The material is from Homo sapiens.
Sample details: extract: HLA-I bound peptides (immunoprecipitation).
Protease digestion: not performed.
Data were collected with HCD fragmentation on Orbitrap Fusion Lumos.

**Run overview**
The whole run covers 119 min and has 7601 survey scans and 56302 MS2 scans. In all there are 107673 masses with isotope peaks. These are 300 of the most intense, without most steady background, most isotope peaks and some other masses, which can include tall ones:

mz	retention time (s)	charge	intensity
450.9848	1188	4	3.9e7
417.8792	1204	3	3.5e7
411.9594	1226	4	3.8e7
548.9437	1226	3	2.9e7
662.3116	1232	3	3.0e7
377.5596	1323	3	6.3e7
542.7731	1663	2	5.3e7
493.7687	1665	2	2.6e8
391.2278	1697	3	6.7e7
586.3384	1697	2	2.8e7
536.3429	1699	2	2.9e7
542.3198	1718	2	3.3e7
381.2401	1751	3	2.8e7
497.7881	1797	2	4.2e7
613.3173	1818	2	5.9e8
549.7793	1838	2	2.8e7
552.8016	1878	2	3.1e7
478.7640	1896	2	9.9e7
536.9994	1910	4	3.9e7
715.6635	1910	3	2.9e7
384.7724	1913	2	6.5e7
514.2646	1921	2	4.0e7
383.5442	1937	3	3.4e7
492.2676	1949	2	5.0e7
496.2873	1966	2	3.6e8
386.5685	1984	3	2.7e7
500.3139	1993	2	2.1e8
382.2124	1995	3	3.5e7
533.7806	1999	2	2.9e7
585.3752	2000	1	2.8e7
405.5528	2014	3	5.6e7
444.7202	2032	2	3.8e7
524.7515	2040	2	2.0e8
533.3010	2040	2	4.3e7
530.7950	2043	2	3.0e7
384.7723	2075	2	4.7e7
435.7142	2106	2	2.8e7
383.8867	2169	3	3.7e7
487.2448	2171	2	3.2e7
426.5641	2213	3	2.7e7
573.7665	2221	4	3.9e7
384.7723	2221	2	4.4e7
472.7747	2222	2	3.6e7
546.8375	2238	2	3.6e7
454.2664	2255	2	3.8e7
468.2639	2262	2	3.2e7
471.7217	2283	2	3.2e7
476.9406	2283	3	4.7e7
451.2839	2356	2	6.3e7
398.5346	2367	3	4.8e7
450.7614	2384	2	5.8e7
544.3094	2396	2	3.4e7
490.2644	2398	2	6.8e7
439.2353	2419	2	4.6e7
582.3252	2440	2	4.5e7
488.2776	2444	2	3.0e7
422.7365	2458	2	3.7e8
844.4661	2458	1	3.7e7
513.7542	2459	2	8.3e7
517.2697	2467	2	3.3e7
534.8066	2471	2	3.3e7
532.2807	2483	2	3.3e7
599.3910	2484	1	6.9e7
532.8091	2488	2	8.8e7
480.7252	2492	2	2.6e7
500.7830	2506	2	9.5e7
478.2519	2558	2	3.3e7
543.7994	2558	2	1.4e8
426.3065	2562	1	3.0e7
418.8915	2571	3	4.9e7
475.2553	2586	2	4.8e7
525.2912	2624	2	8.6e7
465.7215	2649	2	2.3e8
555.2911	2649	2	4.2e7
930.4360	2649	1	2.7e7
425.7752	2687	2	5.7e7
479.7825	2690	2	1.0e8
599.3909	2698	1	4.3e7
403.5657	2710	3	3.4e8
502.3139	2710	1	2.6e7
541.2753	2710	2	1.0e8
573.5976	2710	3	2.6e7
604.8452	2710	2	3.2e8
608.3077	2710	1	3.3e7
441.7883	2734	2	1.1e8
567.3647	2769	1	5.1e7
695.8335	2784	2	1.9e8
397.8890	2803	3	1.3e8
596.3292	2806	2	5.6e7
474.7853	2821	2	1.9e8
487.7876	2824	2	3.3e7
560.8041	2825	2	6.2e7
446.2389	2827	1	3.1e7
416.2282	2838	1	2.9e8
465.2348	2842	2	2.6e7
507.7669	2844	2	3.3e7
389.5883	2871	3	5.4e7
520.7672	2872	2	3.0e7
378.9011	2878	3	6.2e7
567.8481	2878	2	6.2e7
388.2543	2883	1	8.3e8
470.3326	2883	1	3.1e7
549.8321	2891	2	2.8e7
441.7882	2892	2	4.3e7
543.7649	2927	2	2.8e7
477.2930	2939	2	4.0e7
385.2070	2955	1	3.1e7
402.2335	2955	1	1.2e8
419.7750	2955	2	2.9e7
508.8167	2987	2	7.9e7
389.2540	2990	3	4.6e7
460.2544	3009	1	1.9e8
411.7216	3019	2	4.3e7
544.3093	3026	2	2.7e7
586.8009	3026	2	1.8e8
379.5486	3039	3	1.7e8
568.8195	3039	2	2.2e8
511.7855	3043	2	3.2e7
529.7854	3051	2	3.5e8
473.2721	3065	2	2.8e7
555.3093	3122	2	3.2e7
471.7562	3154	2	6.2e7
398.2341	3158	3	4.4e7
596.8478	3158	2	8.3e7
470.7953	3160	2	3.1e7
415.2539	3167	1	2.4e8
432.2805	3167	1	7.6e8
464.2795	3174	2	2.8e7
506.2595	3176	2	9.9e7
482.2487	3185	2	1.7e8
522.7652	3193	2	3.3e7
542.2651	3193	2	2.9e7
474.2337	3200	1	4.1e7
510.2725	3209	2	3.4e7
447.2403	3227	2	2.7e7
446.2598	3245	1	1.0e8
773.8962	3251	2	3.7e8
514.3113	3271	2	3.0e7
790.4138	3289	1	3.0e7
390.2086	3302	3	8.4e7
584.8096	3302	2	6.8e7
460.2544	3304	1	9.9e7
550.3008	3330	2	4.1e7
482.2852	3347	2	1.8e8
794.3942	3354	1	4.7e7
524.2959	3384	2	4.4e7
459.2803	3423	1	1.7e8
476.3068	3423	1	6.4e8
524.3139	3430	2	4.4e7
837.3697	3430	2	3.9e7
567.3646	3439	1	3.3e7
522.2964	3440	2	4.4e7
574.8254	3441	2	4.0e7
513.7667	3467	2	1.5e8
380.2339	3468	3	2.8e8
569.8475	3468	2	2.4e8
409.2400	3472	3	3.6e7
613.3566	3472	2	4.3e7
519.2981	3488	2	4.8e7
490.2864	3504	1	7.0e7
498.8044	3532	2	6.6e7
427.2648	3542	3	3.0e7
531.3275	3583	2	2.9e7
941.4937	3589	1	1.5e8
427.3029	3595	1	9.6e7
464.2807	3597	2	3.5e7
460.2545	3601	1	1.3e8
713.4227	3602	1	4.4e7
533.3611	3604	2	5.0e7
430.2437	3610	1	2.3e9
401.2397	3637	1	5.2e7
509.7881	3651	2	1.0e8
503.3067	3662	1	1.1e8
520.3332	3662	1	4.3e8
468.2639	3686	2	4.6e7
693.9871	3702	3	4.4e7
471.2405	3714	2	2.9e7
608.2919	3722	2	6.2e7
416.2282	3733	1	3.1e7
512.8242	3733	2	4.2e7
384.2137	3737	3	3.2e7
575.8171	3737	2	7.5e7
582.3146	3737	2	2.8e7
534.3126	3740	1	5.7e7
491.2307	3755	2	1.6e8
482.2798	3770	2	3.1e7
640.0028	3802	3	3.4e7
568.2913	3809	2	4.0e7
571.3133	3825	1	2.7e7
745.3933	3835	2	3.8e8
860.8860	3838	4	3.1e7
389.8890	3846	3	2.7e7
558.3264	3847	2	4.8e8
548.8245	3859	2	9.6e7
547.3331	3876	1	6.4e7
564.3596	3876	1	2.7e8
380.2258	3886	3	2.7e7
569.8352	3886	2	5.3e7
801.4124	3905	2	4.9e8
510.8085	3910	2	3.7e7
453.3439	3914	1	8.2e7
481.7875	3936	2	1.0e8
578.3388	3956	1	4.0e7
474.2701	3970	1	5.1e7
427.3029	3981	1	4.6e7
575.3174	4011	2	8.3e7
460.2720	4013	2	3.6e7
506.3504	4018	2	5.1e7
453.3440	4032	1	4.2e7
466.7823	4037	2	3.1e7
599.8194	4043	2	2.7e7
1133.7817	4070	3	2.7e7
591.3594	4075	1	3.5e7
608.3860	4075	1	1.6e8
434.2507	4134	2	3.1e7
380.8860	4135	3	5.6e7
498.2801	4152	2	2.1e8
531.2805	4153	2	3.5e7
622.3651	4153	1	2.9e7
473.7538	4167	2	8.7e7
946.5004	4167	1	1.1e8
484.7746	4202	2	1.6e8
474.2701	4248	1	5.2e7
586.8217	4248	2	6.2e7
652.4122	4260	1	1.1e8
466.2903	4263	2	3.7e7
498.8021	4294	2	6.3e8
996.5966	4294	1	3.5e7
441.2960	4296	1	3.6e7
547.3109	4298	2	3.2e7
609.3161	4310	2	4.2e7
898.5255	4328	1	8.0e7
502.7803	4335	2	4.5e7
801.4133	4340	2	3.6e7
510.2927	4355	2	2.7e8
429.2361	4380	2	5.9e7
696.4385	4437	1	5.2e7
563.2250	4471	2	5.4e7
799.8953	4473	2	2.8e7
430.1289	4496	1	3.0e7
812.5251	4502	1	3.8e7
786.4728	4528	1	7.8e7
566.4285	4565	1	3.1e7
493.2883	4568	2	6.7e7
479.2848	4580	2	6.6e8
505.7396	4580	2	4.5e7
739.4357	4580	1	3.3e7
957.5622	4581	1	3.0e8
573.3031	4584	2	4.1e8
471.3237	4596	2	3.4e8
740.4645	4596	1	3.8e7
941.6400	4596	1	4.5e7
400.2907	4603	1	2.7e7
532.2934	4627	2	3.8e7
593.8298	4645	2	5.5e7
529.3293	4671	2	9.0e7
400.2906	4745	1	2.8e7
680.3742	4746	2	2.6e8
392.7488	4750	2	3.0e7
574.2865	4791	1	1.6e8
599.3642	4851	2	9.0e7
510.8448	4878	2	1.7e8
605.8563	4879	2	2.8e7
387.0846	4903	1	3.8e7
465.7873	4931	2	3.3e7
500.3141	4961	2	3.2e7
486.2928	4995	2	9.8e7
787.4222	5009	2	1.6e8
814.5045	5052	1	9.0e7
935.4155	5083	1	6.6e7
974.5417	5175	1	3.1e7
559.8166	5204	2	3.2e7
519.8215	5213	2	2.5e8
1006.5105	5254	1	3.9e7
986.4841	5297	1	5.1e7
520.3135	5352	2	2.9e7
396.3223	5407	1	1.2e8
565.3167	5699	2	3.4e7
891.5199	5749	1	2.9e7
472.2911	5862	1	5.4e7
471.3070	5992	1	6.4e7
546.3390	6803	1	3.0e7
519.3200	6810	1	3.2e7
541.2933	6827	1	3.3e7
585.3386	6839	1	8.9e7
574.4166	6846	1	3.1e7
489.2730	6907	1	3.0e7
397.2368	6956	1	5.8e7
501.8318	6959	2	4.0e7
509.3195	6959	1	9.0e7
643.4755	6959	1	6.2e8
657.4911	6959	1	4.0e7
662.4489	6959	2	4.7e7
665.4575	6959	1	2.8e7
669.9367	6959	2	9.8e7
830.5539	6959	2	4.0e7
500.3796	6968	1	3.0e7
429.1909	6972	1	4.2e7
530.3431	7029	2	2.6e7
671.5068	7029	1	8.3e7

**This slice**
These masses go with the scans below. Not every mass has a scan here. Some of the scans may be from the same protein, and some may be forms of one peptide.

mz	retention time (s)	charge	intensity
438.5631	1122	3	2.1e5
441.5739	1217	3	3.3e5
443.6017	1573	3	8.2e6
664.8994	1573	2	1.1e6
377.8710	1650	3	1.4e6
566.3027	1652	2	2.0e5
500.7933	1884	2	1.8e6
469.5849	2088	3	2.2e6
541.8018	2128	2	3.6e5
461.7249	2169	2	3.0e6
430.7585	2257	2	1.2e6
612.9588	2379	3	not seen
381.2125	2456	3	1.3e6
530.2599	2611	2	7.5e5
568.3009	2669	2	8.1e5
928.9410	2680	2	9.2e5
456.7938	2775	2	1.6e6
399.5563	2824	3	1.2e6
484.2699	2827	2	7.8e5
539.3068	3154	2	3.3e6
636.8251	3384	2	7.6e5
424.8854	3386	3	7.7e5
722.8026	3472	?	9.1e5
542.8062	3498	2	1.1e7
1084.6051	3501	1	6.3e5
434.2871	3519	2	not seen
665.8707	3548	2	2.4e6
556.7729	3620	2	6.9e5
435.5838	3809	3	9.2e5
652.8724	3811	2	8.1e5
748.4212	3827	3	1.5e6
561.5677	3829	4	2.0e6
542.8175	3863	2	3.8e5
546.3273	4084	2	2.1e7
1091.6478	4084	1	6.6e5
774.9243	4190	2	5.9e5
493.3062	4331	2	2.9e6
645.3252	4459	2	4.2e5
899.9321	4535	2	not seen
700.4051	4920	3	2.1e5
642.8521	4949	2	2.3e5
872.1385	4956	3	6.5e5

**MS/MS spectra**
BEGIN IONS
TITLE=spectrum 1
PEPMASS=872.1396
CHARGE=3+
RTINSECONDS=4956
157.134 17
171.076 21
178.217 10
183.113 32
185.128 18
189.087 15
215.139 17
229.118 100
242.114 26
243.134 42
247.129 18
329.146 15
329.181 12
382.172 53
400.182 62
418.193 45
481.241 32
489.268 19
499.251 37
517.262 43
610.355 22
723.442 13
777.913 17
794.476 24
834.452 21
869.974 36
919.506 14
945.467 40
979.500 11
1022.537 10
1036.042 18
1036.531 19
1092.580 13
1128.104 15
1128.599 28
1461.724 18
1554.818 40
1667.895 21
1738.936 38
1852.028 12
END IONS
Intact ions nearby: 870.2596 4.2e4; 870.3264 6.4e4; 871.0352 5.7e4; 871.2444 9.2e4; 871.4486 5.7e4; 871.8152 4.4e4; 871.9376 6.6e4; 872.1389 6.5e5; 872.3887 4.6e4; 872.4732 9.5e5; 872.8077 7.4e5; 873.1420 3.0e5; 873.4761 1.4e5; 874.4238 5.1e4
Suggested sequence: unknown

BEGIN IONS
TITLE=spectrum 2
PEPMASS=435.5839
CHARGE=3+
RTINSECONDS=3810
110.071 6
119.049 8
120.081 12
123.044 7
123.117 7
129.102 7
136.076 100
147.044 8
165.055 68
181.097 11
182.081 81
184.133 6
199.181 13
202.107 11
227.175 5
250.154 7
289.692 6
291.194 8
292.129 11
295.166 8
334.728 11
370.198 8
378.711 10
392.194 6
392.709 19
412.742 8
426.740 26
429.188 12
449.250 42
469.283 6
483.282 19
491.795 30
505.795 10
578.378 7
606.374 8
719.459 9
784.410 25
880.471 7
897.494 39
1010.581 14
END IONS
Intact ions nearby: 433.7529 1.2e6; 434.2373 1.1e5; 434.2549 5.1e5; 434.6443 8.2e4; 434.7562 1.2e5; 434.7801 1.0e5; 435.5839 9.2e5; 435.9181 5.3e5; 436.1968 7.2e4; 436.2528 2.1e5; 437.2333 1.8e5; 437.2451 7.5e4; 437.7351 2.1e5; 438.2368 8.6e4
Suggested sequence: YQHKNLLILY, 98%
Source protein: Transportin-1 (TNPO1, Q92973) (or a close relative)
Labelled peaks:
- y1, 182.081
- y2, 295.166
- b2, 292.129
- b3, 429.188
- b6, 784.410
- b6++, 392.709
- b7, 897.494
- b7++, 449.250
- b8, 1010.581
- b8++, 505.795
- b7-NH3, 880.471
- internal LL-CO, 199.181
- internal LL, 227.175
- H immonium, 110.071
- Y immonium, 136.076

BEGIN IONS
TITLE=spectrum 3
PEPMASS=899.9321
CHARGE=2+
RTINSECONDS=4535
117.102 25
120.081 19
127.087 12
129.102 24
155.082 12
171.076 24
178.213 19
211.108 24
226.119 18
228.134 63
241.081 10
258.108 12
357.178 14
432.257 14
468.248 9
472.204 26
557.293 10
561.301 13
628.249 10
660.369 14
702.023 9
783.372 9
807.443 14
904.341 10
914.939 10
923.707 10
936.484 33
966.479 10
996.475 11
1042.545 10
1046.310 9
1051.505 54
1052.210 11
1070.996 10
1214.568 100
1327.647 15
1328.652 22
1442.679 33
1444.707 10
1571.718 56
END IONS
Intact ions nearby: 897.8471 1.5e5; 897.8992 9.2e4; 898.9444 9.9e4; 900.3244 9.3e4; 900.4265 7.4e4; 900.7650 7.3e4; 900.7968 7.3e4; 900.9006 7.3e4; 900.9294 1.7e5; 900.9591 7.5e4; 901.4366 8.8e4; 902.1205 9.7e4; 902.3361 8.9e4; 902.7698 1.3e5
Suggested sequence: VQEDIYDEFVERSVA, 99%
Source protein: Aldehyde dehydrogenase, mitochondrial (ALDH2, P05091)
Labelled peaks:
- y4, 432.257
- y5, 561.301
- y6, 660.369
- y7, 807.443
- y8, 936.484
- y9, 1051.505
- y10, 1214.568
- y11, 1327.647
- y12, 1442.679
- y13, 1571.718
- b2, 228.134
- b3, 357.178
- b4, 472.204
- b2-NH3, 211.108
- internal QE, 258.108
- F immonium, 120.081
- y11 13C, 1328.652

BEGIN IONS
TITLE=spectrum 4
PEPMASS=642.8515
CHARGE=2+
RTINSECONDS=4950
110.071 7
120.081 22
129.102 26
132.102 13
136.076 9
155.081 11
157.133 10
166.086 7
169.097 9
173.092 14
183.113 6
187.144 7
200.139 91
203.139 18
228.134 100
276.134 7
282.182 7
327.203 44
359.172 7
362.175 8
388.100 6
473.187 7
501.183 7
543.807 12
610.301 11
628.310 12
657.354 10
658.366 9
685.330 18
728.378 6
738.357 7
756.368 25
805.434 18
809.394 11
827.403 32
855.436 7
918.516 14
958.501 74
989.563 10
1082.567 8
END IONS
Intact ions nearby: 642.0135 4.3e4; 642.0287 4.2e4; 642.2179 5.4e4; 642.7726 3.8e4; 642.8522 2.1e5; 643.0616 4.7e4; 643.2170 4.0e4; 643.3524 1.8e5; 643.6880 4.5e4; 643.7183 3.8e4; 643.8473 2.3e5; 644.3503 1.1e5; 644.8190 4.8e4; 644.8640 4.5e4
Suggested sequence: NIVPGFGPTAGAAI, 90%
Source protein: Aldehyde dehydrogenase, mitochondrial (ALDH2, P05091)
Labelled peaks:
- y1, 132.102
- y2, 203.139
- y8, 657.354
- y11, 958.501
- b2, 228.134
- b3, 327.203
- b12, 1082.567
- a2, 200.139
- internal PG, 155.081
- internal TA, 173.092
- internal PGFG, 359.172
- F immonium, 120.081

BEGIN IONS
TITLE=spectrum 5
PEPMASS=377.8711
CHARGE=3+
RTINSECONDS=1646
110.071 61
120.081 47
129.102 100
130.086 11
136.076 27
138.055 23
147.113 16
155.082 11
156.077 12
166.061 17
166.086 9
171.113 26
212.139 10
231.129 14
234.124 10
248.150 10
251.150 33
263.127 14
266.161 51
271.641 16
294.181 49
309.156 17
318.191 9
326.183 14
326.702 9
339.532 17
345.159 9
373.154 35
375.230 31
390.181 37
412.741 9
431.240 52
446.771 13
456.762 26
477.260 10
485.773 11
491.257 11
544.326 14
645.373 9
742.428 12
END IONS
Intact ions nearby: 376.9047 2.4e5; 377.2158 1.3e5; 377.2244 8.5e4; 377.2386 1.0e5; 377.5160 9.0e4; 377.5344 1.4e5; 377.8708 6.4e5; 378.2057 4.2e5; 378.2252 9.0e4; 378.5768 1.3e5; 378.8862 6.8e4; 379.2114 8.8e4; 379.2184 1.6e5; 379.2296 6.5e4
Suggested sequence: KM[Oxidation]NPTIHKF, 99%
Source protein: Tryptophan 2,3-dioxygenase (TDO2, P48775)
Labelled peaks:
- y1, 166.086
- y2, 294.181
- y3, 431.240
- y4, 544.326
- y5, 645.373
- y6, 742.428
- b3, 390.181
- b2-CH4SO, 212.139
- b3-CH4SO, 326.183
- b3-NH3, 373.154
- H immonium, 110.071
- F immonium, 120.081

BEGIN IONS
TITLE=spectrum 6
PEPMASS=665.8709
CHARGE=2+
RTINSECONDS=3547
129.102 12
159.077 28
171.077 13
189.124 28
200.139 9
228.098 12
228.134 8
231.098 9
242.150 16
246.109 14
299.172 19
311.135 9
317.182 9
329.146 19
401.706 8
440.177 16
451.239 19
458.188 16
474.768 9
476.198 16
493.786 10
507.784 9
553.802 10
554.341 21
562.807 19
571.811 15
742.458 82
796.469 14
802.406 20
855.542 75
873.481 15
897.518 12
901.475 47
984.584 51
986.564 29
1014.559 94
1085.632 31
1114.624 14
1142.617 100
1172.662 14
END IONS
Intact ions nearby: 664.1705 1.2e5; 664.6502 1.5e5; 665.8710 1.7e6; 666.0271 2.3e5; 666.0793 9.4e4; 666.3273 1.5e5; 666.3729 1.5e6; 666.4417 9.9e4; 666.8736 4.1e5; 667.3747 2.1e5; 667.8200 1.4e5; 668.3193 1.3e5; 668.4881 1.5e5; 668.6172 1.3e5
Suggested sequence: TGSTEIGRVIQVA, 99%
Source protein: Aldehyde dehydrogenase, mitochondrial (ALDH2, P05091)
Labelled peaks:
- y2, 189.124
- y3, 317.182
- y7, 742.458
- y8, 855.542
- y9, 984.584
- y10, 1085.632
- y11, 1172.662
- b2, 159.077
- b3, 246.109
- b5, 476.198
- b8, 802.406
- b8++, 401.706
- b9, 901.475
- b9++, 451.239
- b10, 1014.559
- b10++, 507.784
- b11, 1142.617
- b11++, 571.811
- y3-H2O, 299.172
- b3-H2O, 228.098
- b4-H2O, 329.146
- b5-H2O, 458.188
- b11-H2O++, 562.807
- a9, 873.481
- a10, 986.564
- a11, 1114.624
- internal QV-CO, 200.139
- internal QV, 228.134
- internal TE, 231.098
- internal IQ, 242.150

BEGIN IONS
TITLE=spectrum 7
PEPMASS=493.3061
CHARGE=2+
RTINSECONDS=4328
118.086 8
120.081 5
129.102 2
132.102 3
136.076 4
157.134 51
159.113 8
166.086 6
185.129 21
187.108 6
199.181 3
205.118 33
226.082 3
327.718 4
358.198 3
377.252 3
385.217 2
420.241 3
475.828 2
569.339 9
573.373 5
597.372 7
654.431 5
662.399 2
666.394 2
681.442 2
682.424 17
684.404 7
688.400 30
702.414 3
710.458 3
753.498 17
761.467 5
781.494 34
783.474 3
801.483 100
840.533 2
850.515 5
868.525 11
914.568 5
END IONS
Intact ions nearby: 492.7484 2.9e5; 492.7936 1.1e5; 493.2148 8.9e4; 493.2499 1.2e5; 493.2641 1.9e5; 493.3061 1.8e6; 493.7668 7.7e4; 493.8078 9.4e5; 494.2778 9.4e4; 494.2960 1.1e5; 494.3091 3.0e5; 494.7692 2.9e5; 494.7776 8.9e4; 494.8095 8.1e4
Suggested sequence: ALLDRIVSV, 99%
Source protein: Nuclear pore complex protein Nup205 (NUP205, Q92621)
Labelled peaks:
- y1, 118.086
- y2, 205.118
- y5, 573.373
- y6, 688.400
- y7, 801.483
- y8, 914.568
- b2, 185.129
- b5, 569.339
- b6, 682.424
- b7, 781.494
- b8, 868.525
- y2-H2O, 187.108
- y7-H2O, 783.474
- b8-H2O, 850.515
- a2, 157.134
- a6, 654.431
- a7, 753.498
- a8, 840.533
- internal LDR, 385.217

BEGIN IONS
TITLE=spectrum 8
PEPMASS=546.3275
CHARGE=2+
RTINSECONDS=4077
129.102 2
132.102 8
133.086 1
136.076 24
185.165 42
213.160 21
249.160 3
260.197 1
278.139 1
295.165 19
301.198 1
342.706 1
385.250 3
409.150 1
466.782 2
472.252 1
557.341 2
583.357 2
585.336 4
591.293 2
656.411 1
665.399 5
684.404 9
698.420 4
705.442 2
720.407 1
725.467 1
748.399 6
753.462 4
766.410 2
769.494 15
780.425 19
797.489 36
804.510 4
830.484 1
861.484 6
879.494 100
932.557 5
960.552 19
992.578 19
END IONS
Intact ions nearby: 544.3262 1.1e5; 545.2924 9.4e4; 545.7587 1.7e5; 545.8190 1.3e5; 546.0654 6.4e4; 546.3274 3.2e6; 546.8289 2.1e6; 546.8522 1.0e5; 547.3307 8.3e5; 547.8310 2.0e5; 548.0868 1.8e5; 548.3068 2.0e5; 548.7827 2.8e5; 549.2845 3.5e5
Suggested sequence: VLVDRTIYI, 99%
Source protein: 2-iminobutanoate/2-iminopropanoate deaminase (RIDA, P52758)
Labelled peaks:
- y1, 132.102
- y2, 295.165
- y5, 665.399
- y6, 780.425
- y7, 879.494
- y8, 992.578
- b2, 213.160
- b5, 583.357
- b6, 684.404
- b6++, 342.706
- b7, 797.489
- b8, 960.552
- y7-H2O, 861.484
- a2, 185.165
- a6, 656.411
- a7, 769.494
- a8, 932.557
- internal VDRT, 472.252
- Y immonium, 136.076

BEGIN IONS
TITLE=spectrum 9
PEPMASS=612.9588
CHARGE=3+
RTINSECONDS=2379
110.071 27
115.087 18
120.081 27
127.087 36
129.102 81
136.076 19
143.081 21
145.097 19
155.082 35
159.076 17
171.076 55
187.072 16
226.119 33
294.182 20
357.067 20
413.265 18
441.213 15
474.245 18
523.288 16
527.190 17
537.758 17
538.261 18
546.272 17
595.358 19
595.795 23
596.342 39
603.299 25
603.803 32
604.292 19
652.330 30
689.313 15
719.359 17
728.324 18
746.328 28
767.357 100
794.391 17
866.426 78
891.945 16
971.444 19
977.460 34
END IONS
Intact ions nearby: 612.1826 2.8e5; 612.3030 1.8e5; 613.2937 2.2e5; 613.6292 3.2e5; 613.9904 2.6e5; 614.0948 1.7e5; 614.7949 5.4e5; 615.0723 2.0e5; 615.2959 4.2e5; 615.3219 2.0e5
Suggested sequence: DSKTEQGPQVDETQFK, 90%
Source protein: Aldehyde dehydrogenase, mitochondrial (ALDH2, P05091)
Labelled peaks:
- y2, 294.182
- y4, 523.288
- y5, 652.330
- y6, 767.357
- y7, 866.426
- y9++, 546.272
- b6, 689.313
- b7, 746.328
- b9, 971.444
- y1-H2O, 129.102
- y8-NH3, 977.460
- y9-NH3++, 537.758
- b7-H2O, 728.324
- F immonium, 120.081
- y9-NH3++ 13C, 538.261

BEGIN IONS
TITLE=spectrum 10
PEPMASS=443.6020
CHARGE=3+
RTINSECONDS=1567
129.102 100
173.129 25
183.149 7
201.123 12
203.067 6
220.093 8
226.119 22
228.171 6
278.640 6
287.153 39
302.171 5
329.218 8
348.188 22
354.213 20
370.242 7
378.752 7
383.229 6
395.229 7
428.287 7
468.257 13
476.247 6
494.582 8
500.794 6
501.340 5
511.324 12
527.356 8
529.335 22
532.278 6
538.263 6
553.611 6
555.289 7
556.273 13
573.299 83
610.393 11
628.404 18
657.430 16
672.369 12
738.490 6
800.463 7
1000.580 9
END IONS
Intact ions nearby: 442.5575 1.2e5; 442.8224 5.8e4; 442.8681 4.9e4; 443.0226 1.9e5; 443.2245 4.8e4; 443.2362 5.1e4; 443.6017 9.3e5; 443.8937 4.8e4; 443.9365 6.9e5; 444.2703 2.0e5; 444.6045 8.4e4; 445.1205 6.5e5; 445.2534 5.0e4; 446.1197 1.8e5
Suggested sequence: KTVTVKVPQKNS, 98%
Source protein: Aldehyde dehydrogenase, mitochondrial (ALDH2, P05091)
Labelled peaks:
- y2, 220.093
- y3, 348.188
- y4, 476.247
- y5, 573.299
- y5++, 287.153
- y6, 672.369
- y7, 800.463
- y9, 1000.580
- y9++, 500.794
- b3, 329.218
- b5, 529.335
- b6, 657.430
- b7++, 378.752
- y2-NH3, 203.067
- y5-H2O, 555.289
- y5-NH3, 556.273
- y5-NH3++, 278.640
- b5-H2O, 511.324
- b7-H2O, 738.490
- b7-NH3++, 370.242
- a5, 501.340
- internal TV-CO, 173.129
- internal TV, 201.123
- internal PQ, 226.119
- internal VK, 228.171
- internal TVT, 302.171
- internal PQK, 354.213
- internal VTVK, 428.287
- internal PQKN, 468.257

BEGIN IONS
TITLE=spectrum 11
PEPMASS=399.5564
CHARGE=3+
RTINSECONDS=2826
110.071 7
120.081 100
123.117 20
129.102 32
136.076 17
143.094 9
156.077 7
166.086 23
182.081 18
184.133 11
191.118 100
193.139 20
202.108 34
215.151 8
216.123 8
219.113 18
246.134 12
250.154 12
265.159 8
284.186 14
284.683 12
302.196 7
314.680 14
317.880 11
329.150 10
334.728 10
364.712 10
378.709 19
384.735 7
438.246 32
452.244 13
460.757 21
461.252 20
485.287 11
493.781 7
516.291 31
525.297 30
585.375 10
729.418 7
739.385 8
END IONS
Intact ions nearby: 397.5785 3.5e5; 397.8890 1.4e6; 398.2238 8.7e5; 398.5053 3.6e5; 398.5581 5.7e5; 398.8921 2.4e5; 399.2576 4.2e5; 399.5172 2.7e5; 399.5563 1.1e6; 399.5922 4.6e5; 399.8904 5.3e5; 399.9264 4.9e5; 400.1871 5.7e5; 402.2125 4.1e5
Suggested sequence: SDRLRQFKF, 85%
Source protein: Nuclear pore complex protein Nup205 (NUP205, Q92621)
Labelled peaks:
- y1, 166.086
- b5++, 314.680
- b6++, 378.709
- b7++, 452.244
- b8++, 516.291
- b6-NH3, 739.385
- F immonium, 120.081

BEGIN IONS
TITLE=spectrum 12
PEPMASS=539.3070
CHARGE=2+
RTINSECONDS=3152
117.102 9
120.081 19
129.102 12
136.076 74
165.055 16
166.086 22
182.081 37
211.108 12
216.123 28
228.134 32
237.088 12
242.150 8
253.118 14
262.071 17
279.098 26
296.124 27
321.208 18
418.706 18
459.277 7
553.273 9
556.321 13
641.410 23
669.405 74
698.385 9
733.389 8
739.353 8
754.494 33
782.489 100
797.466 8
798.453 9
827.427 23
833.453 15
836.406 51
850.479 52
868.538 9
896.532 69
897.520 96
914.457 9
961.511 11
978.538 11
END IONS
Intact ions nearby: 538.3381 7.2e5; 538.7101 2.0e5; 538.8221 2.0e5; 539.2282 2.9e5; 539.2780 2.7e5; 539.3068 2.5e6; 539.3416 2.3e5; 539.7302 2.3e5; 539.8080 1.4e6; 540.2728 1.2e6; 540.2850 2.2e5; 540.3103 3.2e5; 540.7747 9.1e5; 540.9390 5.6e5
Suggested sequence: VQTRAILNY, 99%
Source protein: Glutathione S-transferase A2 (GSTA2, P09210) (or a close relative)
Labelled peaks:
- y1, 182.081
- y2, 296.124
- y7, 850.479
- y8, 978.538
- b2, 228.134
- b5, 556.321
- b6, 669.405
- b7, 782.489
- b8, 896.532
- y2-NH3, 279.098
- y7-NH3, 833.453
- y8-NH3, 961.511
- b2-NH3, 211.108
- a6, 641.410
- a7, 754.494
- a8, 868.538
- Y immonium, 136.076

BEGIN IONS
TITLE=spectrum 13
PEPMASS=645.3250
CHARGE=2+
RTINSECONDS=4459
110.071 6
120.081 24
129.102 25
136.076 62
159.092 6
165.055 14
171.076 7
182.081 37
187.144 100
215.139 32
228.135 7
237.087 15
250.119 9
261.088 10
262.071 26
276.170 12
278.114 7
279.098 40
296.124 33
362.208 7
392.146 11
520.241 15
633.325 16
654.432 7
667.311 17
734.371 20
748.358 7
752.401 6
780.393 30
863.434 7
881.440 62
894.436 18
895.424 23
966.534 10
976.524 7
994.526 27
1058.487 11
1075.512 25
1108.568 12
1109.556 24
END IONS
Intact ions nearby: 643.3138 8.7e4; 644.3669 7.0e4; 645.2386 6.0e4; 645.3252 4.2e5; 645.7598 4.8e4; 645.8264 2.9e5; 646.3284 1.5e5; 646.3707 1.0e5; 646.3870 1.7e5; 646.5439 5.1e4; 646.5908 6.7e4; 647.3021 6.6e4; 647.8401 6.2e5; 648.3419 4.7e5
Suggested sequence: TLFKEDFINY, 99%
Source protein: U3 small nucleolar RNA-associated protein 6 homolog (UTP6, Q9NYH9)
Labelled peaks:
- y1, 182.081
- y2, 296.124
- y8, 1075.512
- b2, 215.139
- b3, 362.208
- b6, 734.371
- b7, 881.440
- b8, 994.526
- b9, 1108.568
- y2-H2O, 278.114
- y2-NH3, 279.098
- y8-NH3, 1058.487
- b7-H2O, 863.434
- b8-H2O, 976.524
- a2, 187.144
- a8, 966.534
- internal IN, 228.135
- internal FK, 276.170
- internal EDF, 392.146
- internal FKED, 520.241
- F immonium, 120.081
- Y immonium, 136.076

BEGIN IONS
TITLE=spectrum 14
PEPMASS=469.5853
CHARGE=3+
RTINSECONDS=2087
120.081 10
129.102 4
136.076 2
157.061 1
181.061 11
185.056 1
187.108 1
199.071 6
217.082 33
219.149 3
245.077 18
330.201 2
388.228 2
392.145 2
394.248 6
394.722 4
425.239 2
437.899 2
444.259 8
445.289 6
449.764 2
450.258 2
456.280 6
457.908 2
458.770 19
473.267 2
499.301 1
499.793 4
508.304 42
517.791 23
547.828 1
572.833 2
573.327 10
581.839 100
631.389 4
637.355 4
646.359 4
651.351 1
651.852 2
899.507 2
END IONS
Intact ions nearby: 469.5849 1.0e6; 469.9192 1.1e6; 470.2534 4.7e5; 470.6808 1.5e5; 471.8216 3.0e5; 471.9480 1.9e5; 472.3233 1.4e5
Suggested sequence: DEFVERSVARAK, 99%
Source protein: Aldehyde dehydrogenase, mitochondrial (ALDH2, P05091)
Labelled peaks:
- y4, 445.289
- y6, 631.389
- y7++, 394.248
- y8++, 458.770
- y9++, 508.304
- y10++, 581.839
- y10+++, 388.228
- y11++, 646.359
- b2, 245.077
- b3, 392.145
- y1-H2O, 129.102
- y8-NH3, 899.507
- y8-H2O++, 449.764
- y8-NH3++, 450.258
- y9-H2O++, 499.301
- y9-NH3++, 499.793
- y10-H2O++, 572.833
- y10-NH3++, 573.327
- y11-H2O++, 637.355
- a2, 217.082
- internal SV, 187.108
- F immonium, 120.081

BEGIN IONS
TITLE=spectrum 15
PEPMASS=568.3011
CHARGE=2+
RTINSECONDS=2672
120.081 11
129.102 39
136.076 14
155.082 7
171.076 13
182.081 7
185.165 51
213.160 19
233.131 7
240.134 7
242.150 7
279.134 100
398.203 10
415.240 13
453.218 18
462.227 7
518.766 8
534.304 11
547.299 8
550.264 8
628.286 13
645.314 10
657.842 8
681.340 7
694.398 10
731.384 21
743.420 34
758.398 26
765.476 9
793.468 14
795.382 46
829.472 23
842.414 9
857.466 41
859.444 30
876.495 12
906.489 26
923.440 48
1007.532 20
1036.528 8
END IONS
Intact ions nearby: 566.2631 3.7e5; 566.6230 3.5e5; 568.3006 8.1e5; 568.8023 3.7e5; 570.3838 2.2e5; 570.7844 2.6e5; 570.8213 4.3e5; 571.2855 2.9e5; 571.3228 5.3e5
Suggested sequence: VLQNM[Oxidation]RVPY, 99%
Source protein: Tryptophan 2,3-dioxygenase (TDO2, P48775)
Labelled peaks:
- y1, 182.081
- y2, 279.134
- y4, 534.304
- y5, 681.340
- y6, 795.382
- y7, 923.440
- y7++, 462.227
- y8, 1036.528
- y8++, 518.766
- b2, 213.160
- b6, 758.398
- b7, 857.466
- y6-CH4SO, 731.384
- y7-CH4SO, 859.444
- b6-CH4SO, 694.398
- b7-CH4SO, 793.468
- a2, 185.165
- a7, 829.472
- internal LQ, 242.150
- Y immonium, 136.076

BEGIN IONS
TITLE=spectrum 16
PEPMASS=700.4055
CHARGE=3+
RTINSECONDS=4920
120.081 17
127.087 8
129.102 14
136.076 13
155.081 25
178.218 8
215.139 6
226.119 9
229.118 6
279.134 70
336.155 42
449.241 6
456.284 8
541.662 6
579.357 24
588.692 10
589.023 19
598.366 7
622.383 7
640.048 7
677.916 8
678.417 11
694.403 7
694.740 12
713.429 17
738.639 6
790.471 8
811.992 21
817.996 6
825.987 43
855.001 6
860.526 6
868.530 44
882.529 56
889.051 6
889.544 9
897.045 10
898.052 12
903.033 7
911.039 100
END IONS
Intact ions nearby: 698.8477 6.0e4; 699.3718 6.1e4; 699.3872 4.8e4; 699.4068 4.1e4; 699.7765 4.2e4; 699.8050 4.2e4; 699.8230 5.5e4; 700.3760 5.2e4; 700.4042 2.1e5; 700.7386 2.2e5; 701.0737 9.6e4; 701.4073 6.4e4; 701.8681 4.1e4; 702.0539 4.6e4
Suggested sequence: [Acetyl]-SSLIRRVISTAKAPGAIGPY, 90%
Source protein: 2-iminobutanoate/2-iminopropanoate deaminase (RIDA, P52758)
Labelled peaks:
- y2, 279.134
- y3, 336.155
- y4, 449.241
- b12++, 677.916
- b13++, 713.429
- b15++, 790.471
- b16++, 825.987
- b17++, 882.529
- b18++, 911.039
- p-H2O+++, 694.403
- internal PG-CO, 127.087
- internal PG, 155.081
- internal APG, 226.119
- Y immonium, 136.076
- b12++ 13C, 678.417
- p-H2O+++ 13C, 694.740

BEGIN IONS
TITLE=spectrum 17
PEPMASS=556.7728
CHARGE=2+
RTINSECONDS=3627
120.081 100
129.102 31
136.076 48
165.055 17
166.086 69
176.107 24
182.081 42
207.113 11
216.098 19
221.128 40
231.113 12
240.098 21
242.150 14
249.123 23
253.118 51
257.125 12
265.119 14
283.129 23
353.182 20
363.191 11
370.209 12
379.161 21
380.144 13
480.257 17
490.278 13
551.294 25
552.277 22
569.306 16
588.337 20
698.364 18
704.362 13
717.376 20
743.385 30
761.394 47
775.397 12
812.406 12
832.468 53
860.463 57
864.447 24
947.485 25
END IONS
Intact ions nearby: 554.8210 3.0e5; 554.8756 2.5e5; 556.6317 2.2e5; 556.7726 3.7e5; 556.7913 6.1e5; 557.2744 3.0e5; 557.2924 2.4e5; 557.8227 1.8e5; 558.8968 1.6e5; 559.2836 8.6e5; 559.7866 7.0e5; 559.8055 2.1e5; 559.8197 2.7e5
Suggested sequence: QQLQAFNTY, 99%
Source protein: Spectrin beta chain, non-erythrocytic 1 (SPTBN1, Q01082)
Labelled peaks:
- y1, 182.081
- y2, 283.129
- b2, 257.125
- b3, 370.209
- b5, 569.306
- y2-H2O, 265.119
- y3-H2O, 379.161
- y3-NH3, 380.144
- b2-NH3, 240.098
- b3-NH3, 353.182
- b4-H2O, 480.257
- b5-H2O, 551.294
- b5-NH3, 552.277
- b6-H2O, 698.364
- b7-H2O, 812.406
- internal NT, 216.098
- internal QL, 242.150
- F immonium, 120.081
- Y immonium, 136.076

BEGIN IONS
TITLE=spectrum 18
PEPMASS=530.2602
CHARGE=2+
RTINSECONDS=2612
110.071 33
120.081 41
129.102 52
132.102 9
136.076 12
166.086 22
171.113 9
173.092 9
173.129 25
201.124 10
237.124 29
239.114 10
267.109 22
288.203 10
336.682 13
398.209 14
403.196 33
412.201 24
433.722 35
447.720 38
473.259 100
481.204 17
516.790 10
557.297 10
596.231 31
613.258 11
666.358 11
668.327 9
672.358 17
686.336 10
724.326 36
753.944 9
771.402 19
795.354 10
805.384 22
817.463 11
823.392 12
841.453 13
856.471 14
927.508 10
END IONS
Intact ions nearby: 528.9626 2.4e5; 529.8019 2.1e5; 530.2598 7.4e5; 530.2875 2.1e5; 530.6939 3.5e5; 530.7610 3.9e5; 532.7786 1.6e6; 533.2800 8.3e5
Suggested sequence: HEDVDKVAF, 99%
Source protein: Aldehyde dehydrogenase, mitochondrial (ALDH2, P05091)
Labelled peaks:
- y1, 166.086
- y2, 237.124
- b2, 267.109
- b4, 481.204
- b5, 596.231
- b6, 724.326
- b7, 823.392
- b7++, 412.201
- b8++, 447.720
- b7-H2O, 805.384
- b7-H2O++, 403.196
- a2, 239.114
- internal VA, 171.113
- H immonium, 110.071
- F immonium, 120.081

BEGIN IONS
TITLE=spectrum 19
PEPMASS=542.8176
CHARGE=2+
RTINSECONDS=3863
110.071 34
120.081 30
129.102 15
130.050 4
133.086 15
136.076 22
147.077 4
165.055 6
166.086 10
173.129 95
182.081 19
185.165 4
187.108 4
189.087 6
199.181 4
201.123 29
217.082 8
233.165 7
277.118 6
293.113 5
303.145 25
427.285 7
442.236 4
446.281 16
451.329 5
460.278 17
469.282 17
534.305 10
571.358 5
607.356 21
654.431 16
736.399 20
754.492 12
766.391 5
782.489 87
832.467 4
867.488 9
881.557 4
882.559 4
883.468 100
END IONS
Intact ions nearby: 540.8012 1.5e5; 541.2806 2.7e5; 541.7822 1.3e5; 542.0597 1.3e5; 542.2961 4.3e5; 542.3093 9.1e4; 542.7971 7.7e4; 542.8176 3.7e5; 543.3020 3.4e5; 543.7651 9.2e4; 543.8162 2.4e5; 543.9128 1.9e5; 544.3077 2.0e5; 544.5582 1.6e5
Suggested sequence: SLARILQHF, 99%
Source protein: Glutamine amidotransferase-like class 1 domain-containing protein 1 (GATD1, Q8NB37)
Labelled peaks:
- y1, 166.086
- y2, 303.145
- b2, 201.123
- b6, 654.431
- b7, 782.489
- b8++, 460.278
- y7-NH3, 867.488
- a2, 173.129
- a7, 754.492
- p-NH3++, 534.305
- H immonium, 110.071
- F immonium, 120.081

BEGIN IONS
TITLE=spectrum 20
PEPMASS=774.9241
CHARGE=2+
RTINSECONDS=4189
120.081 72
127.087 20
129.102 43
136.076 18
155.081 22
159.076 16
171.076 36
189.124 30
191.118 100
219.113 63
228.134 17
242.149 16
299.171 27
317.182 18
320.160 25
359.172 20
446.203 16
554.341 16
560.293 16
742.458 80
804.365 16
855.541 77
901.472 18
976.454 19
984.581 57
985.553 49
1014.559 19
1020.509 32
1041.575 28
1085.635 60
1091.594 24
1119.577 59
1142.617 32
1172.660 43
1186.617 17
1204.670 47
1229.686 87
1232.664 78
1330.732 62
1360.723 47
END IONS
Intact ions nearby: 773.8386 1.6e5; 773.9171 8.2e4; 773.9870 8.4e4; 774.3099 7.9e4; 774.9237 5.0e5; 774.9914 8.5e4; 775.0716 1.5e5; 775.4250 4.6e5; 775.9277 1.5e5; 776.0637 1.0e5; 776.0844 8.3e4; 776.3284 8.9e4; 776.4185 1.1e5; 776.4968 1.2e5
Compared with scan 6, this peptide measures about 218.11 Da heavier. The peaks in common include that scan's y2, y3, y7, y8, y9, y10 and y11. Moved by the same mass, divided by the ion's charge: scan 6's b8 to 1020.509 (b10 here), b9 to 1119.577 (b11 here), b9++ to 560.293 (b11++ here), b10 to 1232.664 (b12 here), b11 to 1360.723 (b13 here).
Suggested sequence: AFTGSTEIGRVIQVA, 99%
Source protein: Aldehyde dehydrogenase, mitochondrial (ALDH2, P05091)
Labelled peaks:
- y2, 189.124
- y3, 317.182
- y7, 742.458
- y8, 855.541
- y9, 984.581
- y10, 1085.635
- y11, 1172.660
- y12, 1229.686
- y13, 1330.732
- b2, 219.113
- b3, 320.160
- b10, 1020.509
- b11, 1119.577
- b11++, 560.293
- b12, 1232.664
- b13, 1360.723
- y3-H2O, 299.171
- b4-H2O, 359.172
- b5-H2O, 446.203
- a2, 191.118
- a12, 1204.670
- internal TG, 159.076
- internal QV, 228.134
- internal IQ, 242.149
- F immonium, 120.081

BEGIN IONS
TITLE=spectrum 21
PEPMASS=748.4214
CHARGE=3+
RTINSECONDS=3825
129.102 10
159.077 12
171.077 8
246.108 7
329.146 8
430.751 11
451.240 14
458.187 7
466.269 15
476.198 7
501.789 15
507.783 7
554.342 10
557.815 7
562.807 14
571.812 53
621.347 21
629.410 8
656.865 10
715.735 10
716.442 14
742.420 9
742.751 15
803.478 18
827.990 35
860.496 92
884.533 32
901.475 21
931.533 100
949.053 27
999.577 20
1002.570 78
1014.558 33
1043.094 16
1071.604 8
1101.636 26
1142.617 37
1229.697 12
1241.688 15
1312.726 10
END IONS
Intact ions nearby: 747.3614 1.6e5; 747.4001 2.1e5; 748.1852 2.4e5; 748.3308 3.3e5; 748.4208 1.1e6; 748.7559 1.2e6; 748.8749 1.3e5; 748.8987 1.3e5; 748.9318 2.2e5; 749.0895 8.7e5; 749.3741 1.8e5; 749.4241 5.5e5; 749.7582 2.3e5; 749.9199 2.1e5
Against scan 6, this peptide measures about 912.52 Da heavier. Shared peaks include that scan's b3, b5, b9, b9++, b10, b10++, b11 and b11++. Shifted by that mass: that scan's y2 to 1101.636 (y11 here), y3 to 1229.697 (y12 here).
Suggested sequence: TGSTEIGRVIQVAAGSSNLKRV, 99%
Source protein: Aldehyde dehydrogenase, mitochondrial (ALDH2, P05091)
Labelled peaks:
- y5, 629.410
- y6, 716.442
- y7, 803.478
- y8, 860.496
- y8++, 430.751
- y9, 931.533
- y9++, 466.269
- y10, 1002.570
- y10++, 501.789
- y11, 1101.636
- y12, 1229.697
- y16++, 827.990
- y17++, 884.533
- y18++, 949.053
- y19++, 999.577
- y20++, 1043.094
- y21++, 1071.604
- b2, 159.077
- b3, 246.108
- b5, 476.198
- b9, 901.475
- b9++, 451.240
- b10, 1014.558
- b10++, 507.783
- b11, 1142.617
- b11++, 571.812
- b12, 1241.688
- b12++, 621.347
- b13, 1312.726
- b13++, 656.865
- b4-H2O, 329.146
- b5-H2O, 458.187
- b11-H2O++, 562.807
- p-H2O+++, 742.420
- p-NH3+++, 742.751

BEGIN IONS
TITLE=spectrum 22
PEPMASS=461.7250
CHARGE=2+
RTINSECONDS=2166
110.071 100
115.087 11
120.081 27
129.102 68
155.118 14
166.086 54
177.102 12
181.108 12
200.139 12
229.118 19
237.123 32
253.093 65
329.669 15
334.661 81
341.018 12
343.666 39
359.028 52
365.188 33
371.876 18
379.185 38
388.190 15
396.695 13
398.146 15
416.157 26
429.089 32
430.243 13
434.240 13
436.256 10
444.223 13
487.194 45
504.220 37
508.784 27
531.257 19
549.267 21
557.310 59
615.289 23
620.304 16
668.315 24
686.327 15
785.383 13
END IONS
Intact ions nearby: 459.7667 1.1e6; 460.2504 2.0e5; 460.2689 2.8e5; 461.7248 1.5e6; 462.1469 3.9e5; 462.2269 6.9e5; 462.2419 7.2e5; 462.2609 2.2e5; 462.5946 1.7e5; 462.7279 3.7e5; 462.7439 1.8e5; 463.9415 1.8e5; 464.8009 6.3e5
Suggested sequence: HDYAKAAF, 99%
Source protein: ER membrane protein complex subunit 2 (EMC2, Q15006)
Labelled peaks:
- y1, 166.086
- y2, 237.123
- y4, 436.256
- y7, 785.383
- b2, 253.093
- b3, 416.157
- b4, 487.194
- b5, 615.289
- b6, 686.327
- b6++, 343.666
- b7++, 379.185
- b3-H2O, 398.146
- b6-H2O, 668.315
- b6-H2O++, 334.661
- internal AK, 200.139
- internal YAKA, 434.240
- H immonium, 110.071
- F immonium, 120.081

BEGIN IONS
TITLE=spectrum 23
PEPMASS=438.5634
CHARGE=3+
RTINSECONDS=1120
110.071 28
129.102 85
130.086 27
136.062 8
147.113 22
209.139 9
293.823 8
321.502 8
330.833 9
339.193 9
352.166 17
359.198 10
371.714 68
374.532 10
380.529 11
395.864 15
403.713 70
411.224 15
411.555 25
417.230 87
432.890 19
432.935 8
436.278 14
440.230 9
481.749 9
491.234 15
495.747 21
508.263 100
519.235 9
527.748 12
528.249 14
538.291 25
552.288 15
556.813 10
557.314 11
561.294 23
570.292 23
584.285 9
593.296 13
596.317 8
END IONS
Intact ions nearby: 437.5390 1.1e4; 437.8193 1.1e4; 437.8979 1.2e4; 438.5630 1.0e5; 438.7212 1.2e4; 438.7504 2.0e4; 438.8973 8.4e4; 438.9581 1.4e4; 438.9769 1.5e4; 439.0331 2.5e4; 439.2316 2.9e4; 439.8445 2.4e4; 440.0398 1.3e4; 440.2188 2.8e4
Suggested sequence: HVRDERNM[Oxidation]LK, 90%
Source protein: Tryptophan 2,3-dioxygenase (TDO2, P48775)
Labelled peaks:
- y1, 147.113
- y5++, 339.193
- y6++, 403.713
- b4, 508.263
- b8++, 527.748
- b9++, 584.285
- y1-H2O, 129.102
- y1-NH3, 130.086
- y6-CH4SO++, 371.714
- b4-NH3, 491.234
- b8-NH3++, 519.235
- a2, 209.139
- p-CH4SO+++, 417.230
- p-NH3+++, 432.890
- H immonium, 110.071
- b8++ 13C, 528.249

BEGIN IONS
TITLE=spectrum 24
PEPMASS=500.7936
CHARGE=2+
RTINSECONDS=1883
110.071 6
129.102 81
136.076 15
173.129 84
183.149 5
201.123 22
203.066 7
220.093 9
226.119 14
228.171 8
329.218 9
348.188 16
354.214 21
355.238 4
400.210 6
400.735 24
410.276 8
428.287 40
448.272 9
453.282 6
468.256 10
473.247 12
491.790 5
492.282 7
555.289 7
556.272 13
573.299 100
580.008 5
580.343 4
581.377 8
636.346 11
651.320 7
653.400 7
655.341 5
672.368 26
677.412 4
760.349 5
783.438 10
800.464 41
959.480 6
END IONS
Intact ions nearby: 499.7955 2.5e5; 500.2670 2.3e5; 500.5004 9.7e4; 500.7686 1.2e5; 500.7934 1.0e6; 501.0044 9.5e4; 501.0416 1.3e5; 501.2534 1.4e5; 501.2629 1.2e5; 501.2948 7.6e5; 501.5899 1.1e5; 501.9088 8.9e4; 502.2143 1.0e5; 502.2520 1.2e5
Compared with scan 10, this peptide measures about 328.21 Da lighter. Shared peaks include that scan's y2, y3, y5, y6 and y7. Shifted by that mass: that scan's b5 to 201.123 (b2 here), b6 to 329.218 (b3 here).
Suggested sequence: TVKVPQKNS, 99%
Source protein: Aldehyde dehydrogenase, mitochondrial (ALDH2, P05091)
Labelled peaks:
- y2, 220.093
- y3, 348.188
- y5, 573.299
- y6, 672.368
- y7, 800.464
- y7++, 400.735
- b2, 201.123
- b3, 329.218
- b4, 428.287
- b6, 653.400
- b8++, 448.272
- y2-NH3, 203.066
- y5-H2O, 555.289
- y5-NH3, 556.272
- y6-NH3, 655.341
- y7-NH3, 783.438
- b4-H2O, 410.276
- a2, 173.129
- p-H2O++, 491.790
- p-NH3++, 492.282
- internal PQ, 226.119
- internal VK, 228.171
- internal PQK, 354.214
- internal KVPQ, 453.282
- internal PQKN, 468.256

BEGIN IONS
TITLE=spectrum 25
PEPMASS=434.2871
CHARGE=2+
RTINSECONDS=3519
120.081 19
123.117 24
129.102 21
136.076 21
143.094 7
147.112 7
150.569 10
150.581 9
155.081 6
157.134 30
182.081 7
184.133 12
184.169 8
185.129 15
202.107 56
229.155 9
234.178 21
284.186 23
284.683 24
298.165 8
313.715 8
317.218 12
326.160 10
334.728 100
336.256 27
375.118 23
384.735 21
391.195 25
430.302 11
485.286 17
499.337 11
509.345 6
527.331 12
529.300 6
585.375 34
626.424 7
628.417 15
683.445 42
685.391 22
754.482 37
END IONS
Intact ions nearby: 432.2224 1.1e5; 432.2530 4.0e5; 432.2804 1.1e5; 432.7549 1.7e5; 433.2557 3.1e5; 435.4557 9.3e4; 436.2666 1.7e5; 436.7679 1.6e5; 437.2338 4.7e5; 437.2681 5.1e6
Suggested sequence: LAGPVLGLK, 99%
Source protein: Prosaposin (PSAP, P07602)
Labelled peaks:
- y1, 147.112
- y3, 317.218
- y4, 430.302
- y6, 626.424
- y6++, 313.715
- y7, 683.445
- y8, 754.482
- b2, 185.129
- y1-H2O, 129.102
- a2, 157.134

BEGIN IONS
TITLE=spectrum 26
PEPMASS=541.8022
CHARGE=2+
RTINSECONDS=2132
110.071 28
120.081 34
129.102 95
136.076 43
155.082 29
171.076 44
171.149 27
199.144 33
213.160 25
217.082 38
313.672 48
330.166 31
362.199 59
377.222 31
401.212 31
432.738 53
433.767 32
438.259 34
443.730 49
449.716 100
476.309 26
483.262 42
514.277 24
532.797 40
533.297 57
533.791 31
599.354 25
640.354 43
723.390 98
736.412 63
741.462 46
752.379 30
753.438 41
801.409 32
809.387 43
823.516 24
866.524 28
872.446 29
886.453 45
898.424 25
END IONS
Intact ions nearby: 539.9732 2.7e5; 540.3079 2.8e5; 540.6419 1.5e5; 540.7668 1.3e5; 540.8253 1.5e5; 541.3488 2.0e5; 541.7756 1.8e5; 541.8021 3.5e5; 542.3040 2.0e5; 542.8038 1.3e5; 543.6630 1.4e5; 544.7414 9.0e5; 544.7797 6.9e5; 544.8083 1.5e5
Suggested sequence: TDLIRHQTV, 99%
Source protein: Zinc finger protein 530 (ZNF530, Q6P9A1)
Labelled peaks:
- y5, 640.354
- y6, 753.438
- y6++, 377.222
- y7, 866.524
- y7++, 433.767
- b2, 217.082
- b3, 330.166
- b5, 599.354
- b6, 736.412
- b7++, 432.738
- b8++, 483.262
- p-H2O++, 532.797
- H immonium, 110.071

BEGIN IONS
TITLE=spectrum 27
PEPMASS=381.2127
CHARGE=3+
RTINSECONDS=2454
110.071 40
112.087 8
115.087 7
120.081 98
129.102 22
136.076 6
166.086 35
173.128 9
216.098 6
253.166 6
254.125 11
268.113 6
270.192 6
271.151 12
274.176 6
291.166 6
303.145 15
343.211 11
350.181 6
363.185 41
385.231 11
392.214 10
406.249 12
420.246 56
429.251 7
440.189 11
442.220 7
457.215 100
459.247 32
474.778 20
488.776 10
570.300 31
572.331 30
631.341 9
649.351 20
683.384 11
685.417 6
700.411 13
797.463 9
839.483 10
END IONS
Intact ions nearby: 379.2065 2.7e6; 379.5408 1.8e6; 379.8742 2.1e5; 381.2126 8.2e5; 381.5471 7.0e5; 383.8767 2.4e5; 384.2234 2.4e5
Suggested sequence: NRADLIRHF, 99%
Source protein: Zinc finger protein 805 (ZNF805, Q5CZA5)
Labelled peaks:
- y1, 166.086
- y2, 303.145
- y3, 459.247
- y4, 572.331
- y5, 685.417
- y5++, 343.211
- y7+++, 291.166
- b2, 271.151
- b4, 457.215
- b5, 570.300
- b6, 683.384
- b7, 839.483
- b7++, 420.246
- b8++, 488.776
- y3-NH3, 442.220
- y6-NH3++, 392.214
- b2-NH3, 254.125
- b4-NH3, 440.189
- internal IR, 270.192
- H immonium, 110.071
- R-NH3 immonium, 112.087
- F immonium, 120.081

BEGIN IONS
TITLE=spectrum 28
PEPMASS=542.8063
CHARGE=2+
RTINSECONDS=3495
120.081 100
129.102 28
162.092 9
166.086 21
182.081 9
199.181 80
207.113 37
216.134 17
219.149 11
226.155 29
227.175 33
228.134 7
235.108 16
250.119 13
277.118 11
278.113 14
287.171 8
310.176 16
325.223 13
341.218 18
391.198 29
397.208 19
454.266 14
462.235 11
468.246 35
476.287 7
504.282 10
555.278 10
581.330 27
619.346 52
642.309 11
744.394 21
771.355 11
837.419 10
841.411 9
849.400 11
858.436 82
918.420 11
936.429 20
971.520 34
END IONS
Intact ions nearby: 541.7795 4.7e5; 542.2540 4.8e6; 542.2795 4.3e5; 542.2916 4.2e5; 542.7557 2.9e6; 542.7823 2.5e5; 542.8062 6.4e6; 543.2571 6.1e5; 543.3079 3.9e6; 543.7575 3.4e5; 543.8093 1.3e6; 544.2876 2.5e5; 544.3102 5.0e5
Suggested sequence: ILNYIASKY, 99%
Source protein: Glutathione S-transferase A2 (GSTA2, P09210) (or a close relative)
Labelled peaks:
- y1, 182.081
- y2, 310.176
- y3, 397.208
- y4, 468.246
- y5, 581.330
- y6, 744.394
- y7, 858.436
- y8, 971.520
- b2, 227.175
- b3, 341.218
- b4, 504.282
- y7-NH3, 841.411
- a2, 199.181
- a4, 476.287
- internal SK, 216.134
- internal LN, 228.134
- internal NY-CO, 250.119
- internal NY, 278.113
- internal ASK, 287.171
- internal LNY, 391.198
- internal NYIA, 462.235
Probably co-isolated: FSDDPKVEF, charge 2, m/z 542.25; its peaks: y1 166.086, b2 235.108, y5 619.346, y7 849.400, b8 918.420, y8 936.429

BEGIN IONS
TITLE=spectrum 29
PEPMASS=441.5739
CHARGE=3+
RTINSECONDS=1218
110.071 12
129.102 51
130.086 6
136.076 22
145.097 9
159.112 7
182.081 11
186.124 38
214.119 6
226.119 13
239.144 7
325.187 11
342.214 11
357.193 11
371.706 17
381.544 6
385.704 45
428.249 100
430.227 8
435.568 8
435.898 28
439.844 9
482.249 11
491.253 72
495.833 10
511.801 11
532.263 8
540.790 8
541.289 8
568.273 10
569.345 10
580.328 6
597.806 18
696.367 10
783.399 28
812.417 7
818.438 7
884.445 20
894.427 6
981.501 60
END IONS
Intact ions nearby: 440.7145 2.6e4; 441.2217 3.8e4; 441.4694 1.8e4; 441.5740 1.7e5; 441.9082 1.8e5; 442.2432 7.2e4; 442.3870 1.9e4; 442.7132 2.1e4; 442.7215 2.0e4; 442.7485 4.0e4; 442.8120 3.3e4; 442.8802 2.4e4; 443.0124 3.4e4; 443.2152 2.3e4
Suggested sequence: KNVPTSKRETY, 99%
Source protein: Small ribosomal subunit protein uS9m (MRPS9, P82933)
Labelled peaks:
- y1, 182.081
- y4, 568.273
- y5, 696.367
- y6, 783.399
- y7, 884.445
- y8, 981.501
- y8++, 491.253
- y9++, 540.790
- y10++, 597.806
- b3, 342.214
- y8-H2O++, 482.249
- b2-NH3, 226.119
- b3-NH3, 325.187
- p-H2O+++, 435.568
- p-NH3+++, 435.898
- internal NV-CO, 186.124
- internal NV, 214.119
- Y immonium, 136.076
- y9++ 13C, 541.289

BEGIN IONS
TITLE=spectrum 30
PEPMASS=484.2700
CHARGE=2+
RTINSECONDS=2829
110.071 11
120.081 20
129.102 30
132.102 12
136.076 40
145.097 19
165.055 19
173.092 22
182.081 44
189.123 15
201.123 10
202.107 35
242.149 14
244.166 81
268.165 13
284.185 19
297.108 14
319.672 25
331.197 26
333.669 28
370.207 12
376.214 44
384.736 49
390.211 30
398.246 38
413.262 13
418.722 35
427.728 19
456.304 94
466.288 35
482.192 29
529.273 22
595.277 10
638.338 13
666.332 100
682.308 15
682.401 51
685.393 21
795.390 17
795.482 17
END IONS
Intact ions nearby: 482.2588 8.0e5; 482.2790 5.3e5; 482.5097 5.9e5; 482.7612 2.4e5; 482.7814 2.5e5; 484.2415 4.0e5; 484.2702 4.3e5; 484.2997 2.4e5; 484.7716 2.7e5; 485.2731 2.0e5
Suggested sequence: GDLSRHLGL, 99%
Source protein: Abnormal spindle-like microcephaly-associated protein (ASPM, Q8IZT6)
Labelled peaks:
- y1, 132.102
- y2, 189.123
- y6, 682.401
- y7, 795.482
- y7++, 398.246
- b5, 529.273
- b6, 666.332
- b6++, 333.669
- b7++, 390.211
- b8++, 418.722
- a6, 638.338
- H immonium, 110.071

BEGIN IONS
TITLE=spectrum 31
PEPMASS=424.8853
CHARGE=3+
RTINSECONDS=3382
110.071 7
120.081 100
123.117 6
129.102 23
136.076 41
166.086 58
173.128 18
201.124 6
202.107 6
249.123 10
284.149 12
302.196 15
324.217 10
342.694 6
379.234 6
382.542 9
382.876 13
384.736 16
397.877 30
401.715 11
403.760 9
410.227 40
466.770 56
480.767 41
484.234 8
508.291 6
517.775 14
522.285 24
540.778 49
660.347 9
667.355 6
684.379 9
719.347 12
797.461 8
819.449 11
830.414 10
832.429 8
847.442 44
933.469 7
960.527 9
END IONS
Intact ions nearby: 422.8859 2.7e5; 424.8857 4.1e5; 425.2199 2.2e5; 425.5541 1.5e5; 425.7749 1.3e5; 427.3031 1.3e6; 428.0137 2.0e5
Suggested sequence: KLRNDGYLM[Oxidation]F, 90%
Source protein: Glutathione S-transferase A2 (GSTA2, P09210) (or a close relative)
Labelled peaks:
- y1, 166.086
- b6, 684.379
- b6++, 342.694
- b7, 847.442
- b8, 960.527
- b8++, 480.767
- y2-CH4SO, 249.123
- b6-NH3, 667.355
- b7-NH3, 830.414
- a7, 819.449
- F immonium, 120.081
- Y immonium, 136.076

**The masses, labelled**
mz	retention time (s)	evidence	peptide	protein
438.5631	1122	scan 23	HVRDERNM[Oxidation]LK	TDO2
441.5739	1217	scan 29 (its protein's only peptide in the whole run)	KNVPTSKRETY	MRPS9 (rests on one peptide)
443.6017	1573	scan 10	KTVTVKVPQKNS	ALDH2
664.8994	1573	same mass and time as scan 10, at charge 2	KTVTVKVPQKNS	ALDH2
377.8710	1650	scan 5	KM[Oxidation]NPTIHKF	TDO2
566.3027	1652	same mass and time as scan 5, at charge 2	KM[Oxidation]NPTIHKF	TDO2
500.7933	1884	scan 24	TVKVPQKNS	ALDH2
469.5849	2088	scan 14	DEFVERSVARAK	ALDH2
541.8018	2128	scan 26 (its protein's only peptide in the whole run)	TDLIRHQTV	ZNF530 (rests on one peptide)
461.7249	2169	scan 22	HDYAKAAF	EMC2
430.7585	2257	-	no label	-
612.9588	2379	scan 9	DSKTEQGPQVDETQFK	ALDH2
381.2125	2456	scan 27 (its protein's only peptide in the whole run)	NRADLIRHF	ZNF805 (rests on one peptide)
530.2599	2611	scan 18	HEDVDKVAF	ALDH2
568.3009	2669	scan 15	VLQNM[Oxidation]RVPY	TDO2
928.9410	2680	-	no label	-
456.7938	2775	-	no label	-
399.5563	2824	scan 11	SDRLRQFKF	NUP205
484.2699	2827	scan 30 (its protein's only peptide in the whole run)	GDLSRHLGL	ASPM (rests on one peptide)
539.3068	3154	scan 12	VQTRAILNY	GSTA2 (or a close relative)
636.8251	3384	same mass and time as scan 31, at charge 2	KLRNDGYLM[Oxidation]F	GSTA2 (or a close relative)
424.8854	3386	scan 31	KLRNDGYLM[Oxidation]F	GSTA2 (or a close relative)
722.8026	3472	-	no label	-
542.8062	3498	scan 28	ILNYIASKY	GSTA2 (or a close relative)
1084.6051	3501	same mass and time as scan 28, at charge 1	ILNYIASKY	GSTA2 (or a close relative)
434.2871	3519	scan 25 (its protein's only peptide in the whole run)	LAGPVLGLK	PSAP (rests on one peptide)
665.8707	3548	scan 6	TGSTEIGRVIQVA	ALDH2
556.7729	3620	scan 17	QQLQAFNTY	SPTBN1
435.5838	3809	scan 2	YQHKNLLILY	TNPO1 (or a close relative)
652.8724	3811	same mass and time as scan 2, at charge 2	YQHKNLLILY	TNPO1 (or a close relative)
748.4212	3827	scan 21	TGSTEIGRVIQVAAGSSNLKRV	ALDH2
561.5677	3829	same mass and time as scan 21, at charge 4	TGSTEIGRVIQVAAGSSNLKRV	ALDH2
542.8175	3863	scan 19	SLARILQHF	GATD1
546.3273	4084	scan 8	VLVDRTIYI	RIDA
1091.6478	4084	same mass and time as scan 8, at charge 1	VLVDRTIYI	RIDA
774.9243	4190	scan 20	AFTGSTEIGRVIQVA	ALDH2
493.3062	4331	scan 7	ALLDRIVSV	NUP205
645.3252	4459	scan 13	TLFKEDFINY	UTP6
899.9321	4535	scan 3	VQEDIYDEFVERSVA	ALDH2
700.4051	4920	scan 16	[Acetyl]-SSLIRRVISTAKAPGAIGPY	RIDA
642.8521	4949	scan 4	NIVPGFGPTAGAAI	ALDH2
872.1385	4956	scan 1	no label	-

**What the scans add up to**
- Scans 3, 4, 6, 9, 10, 14, 18, 20, 21 and 24: 10 peptides of Aldehyde dehydrogenase, mitochondrial (ALDH2, P05091). These scans cover residues 236-249, 252-282, 327-344, 353-368 and 506-517 of its 517 residues.
- Scans 5, 15 and 23: 3 peptides of Tryptophan 2,3-dioxygenase (TDO2, P48775). These scans cover residues 101-110, 167-175 and 380-388 of its 406 residues.
- Scans 7 and 11: 2 peptides of Nuclear pore complex protein Nup205 (NUP205, Q92621). These scans cover residues 1498-1506 and 1725-1733 of its 2012 residues.
- Scans 8 and 16: 2 peptides of 2-iminobutanoate/2-iminopropanoate deaminase (RIDA, P52758). These scans cover residues 2-21 and 25-33 of its 137 residues.
- Scans 12, 28 and 31: 3 peptides of Glutathione S-transferase A2 (GSTA2, P09210). These scans cover residues 43-52 and 66-79 of its 222 residues. Each could also come from a close relative.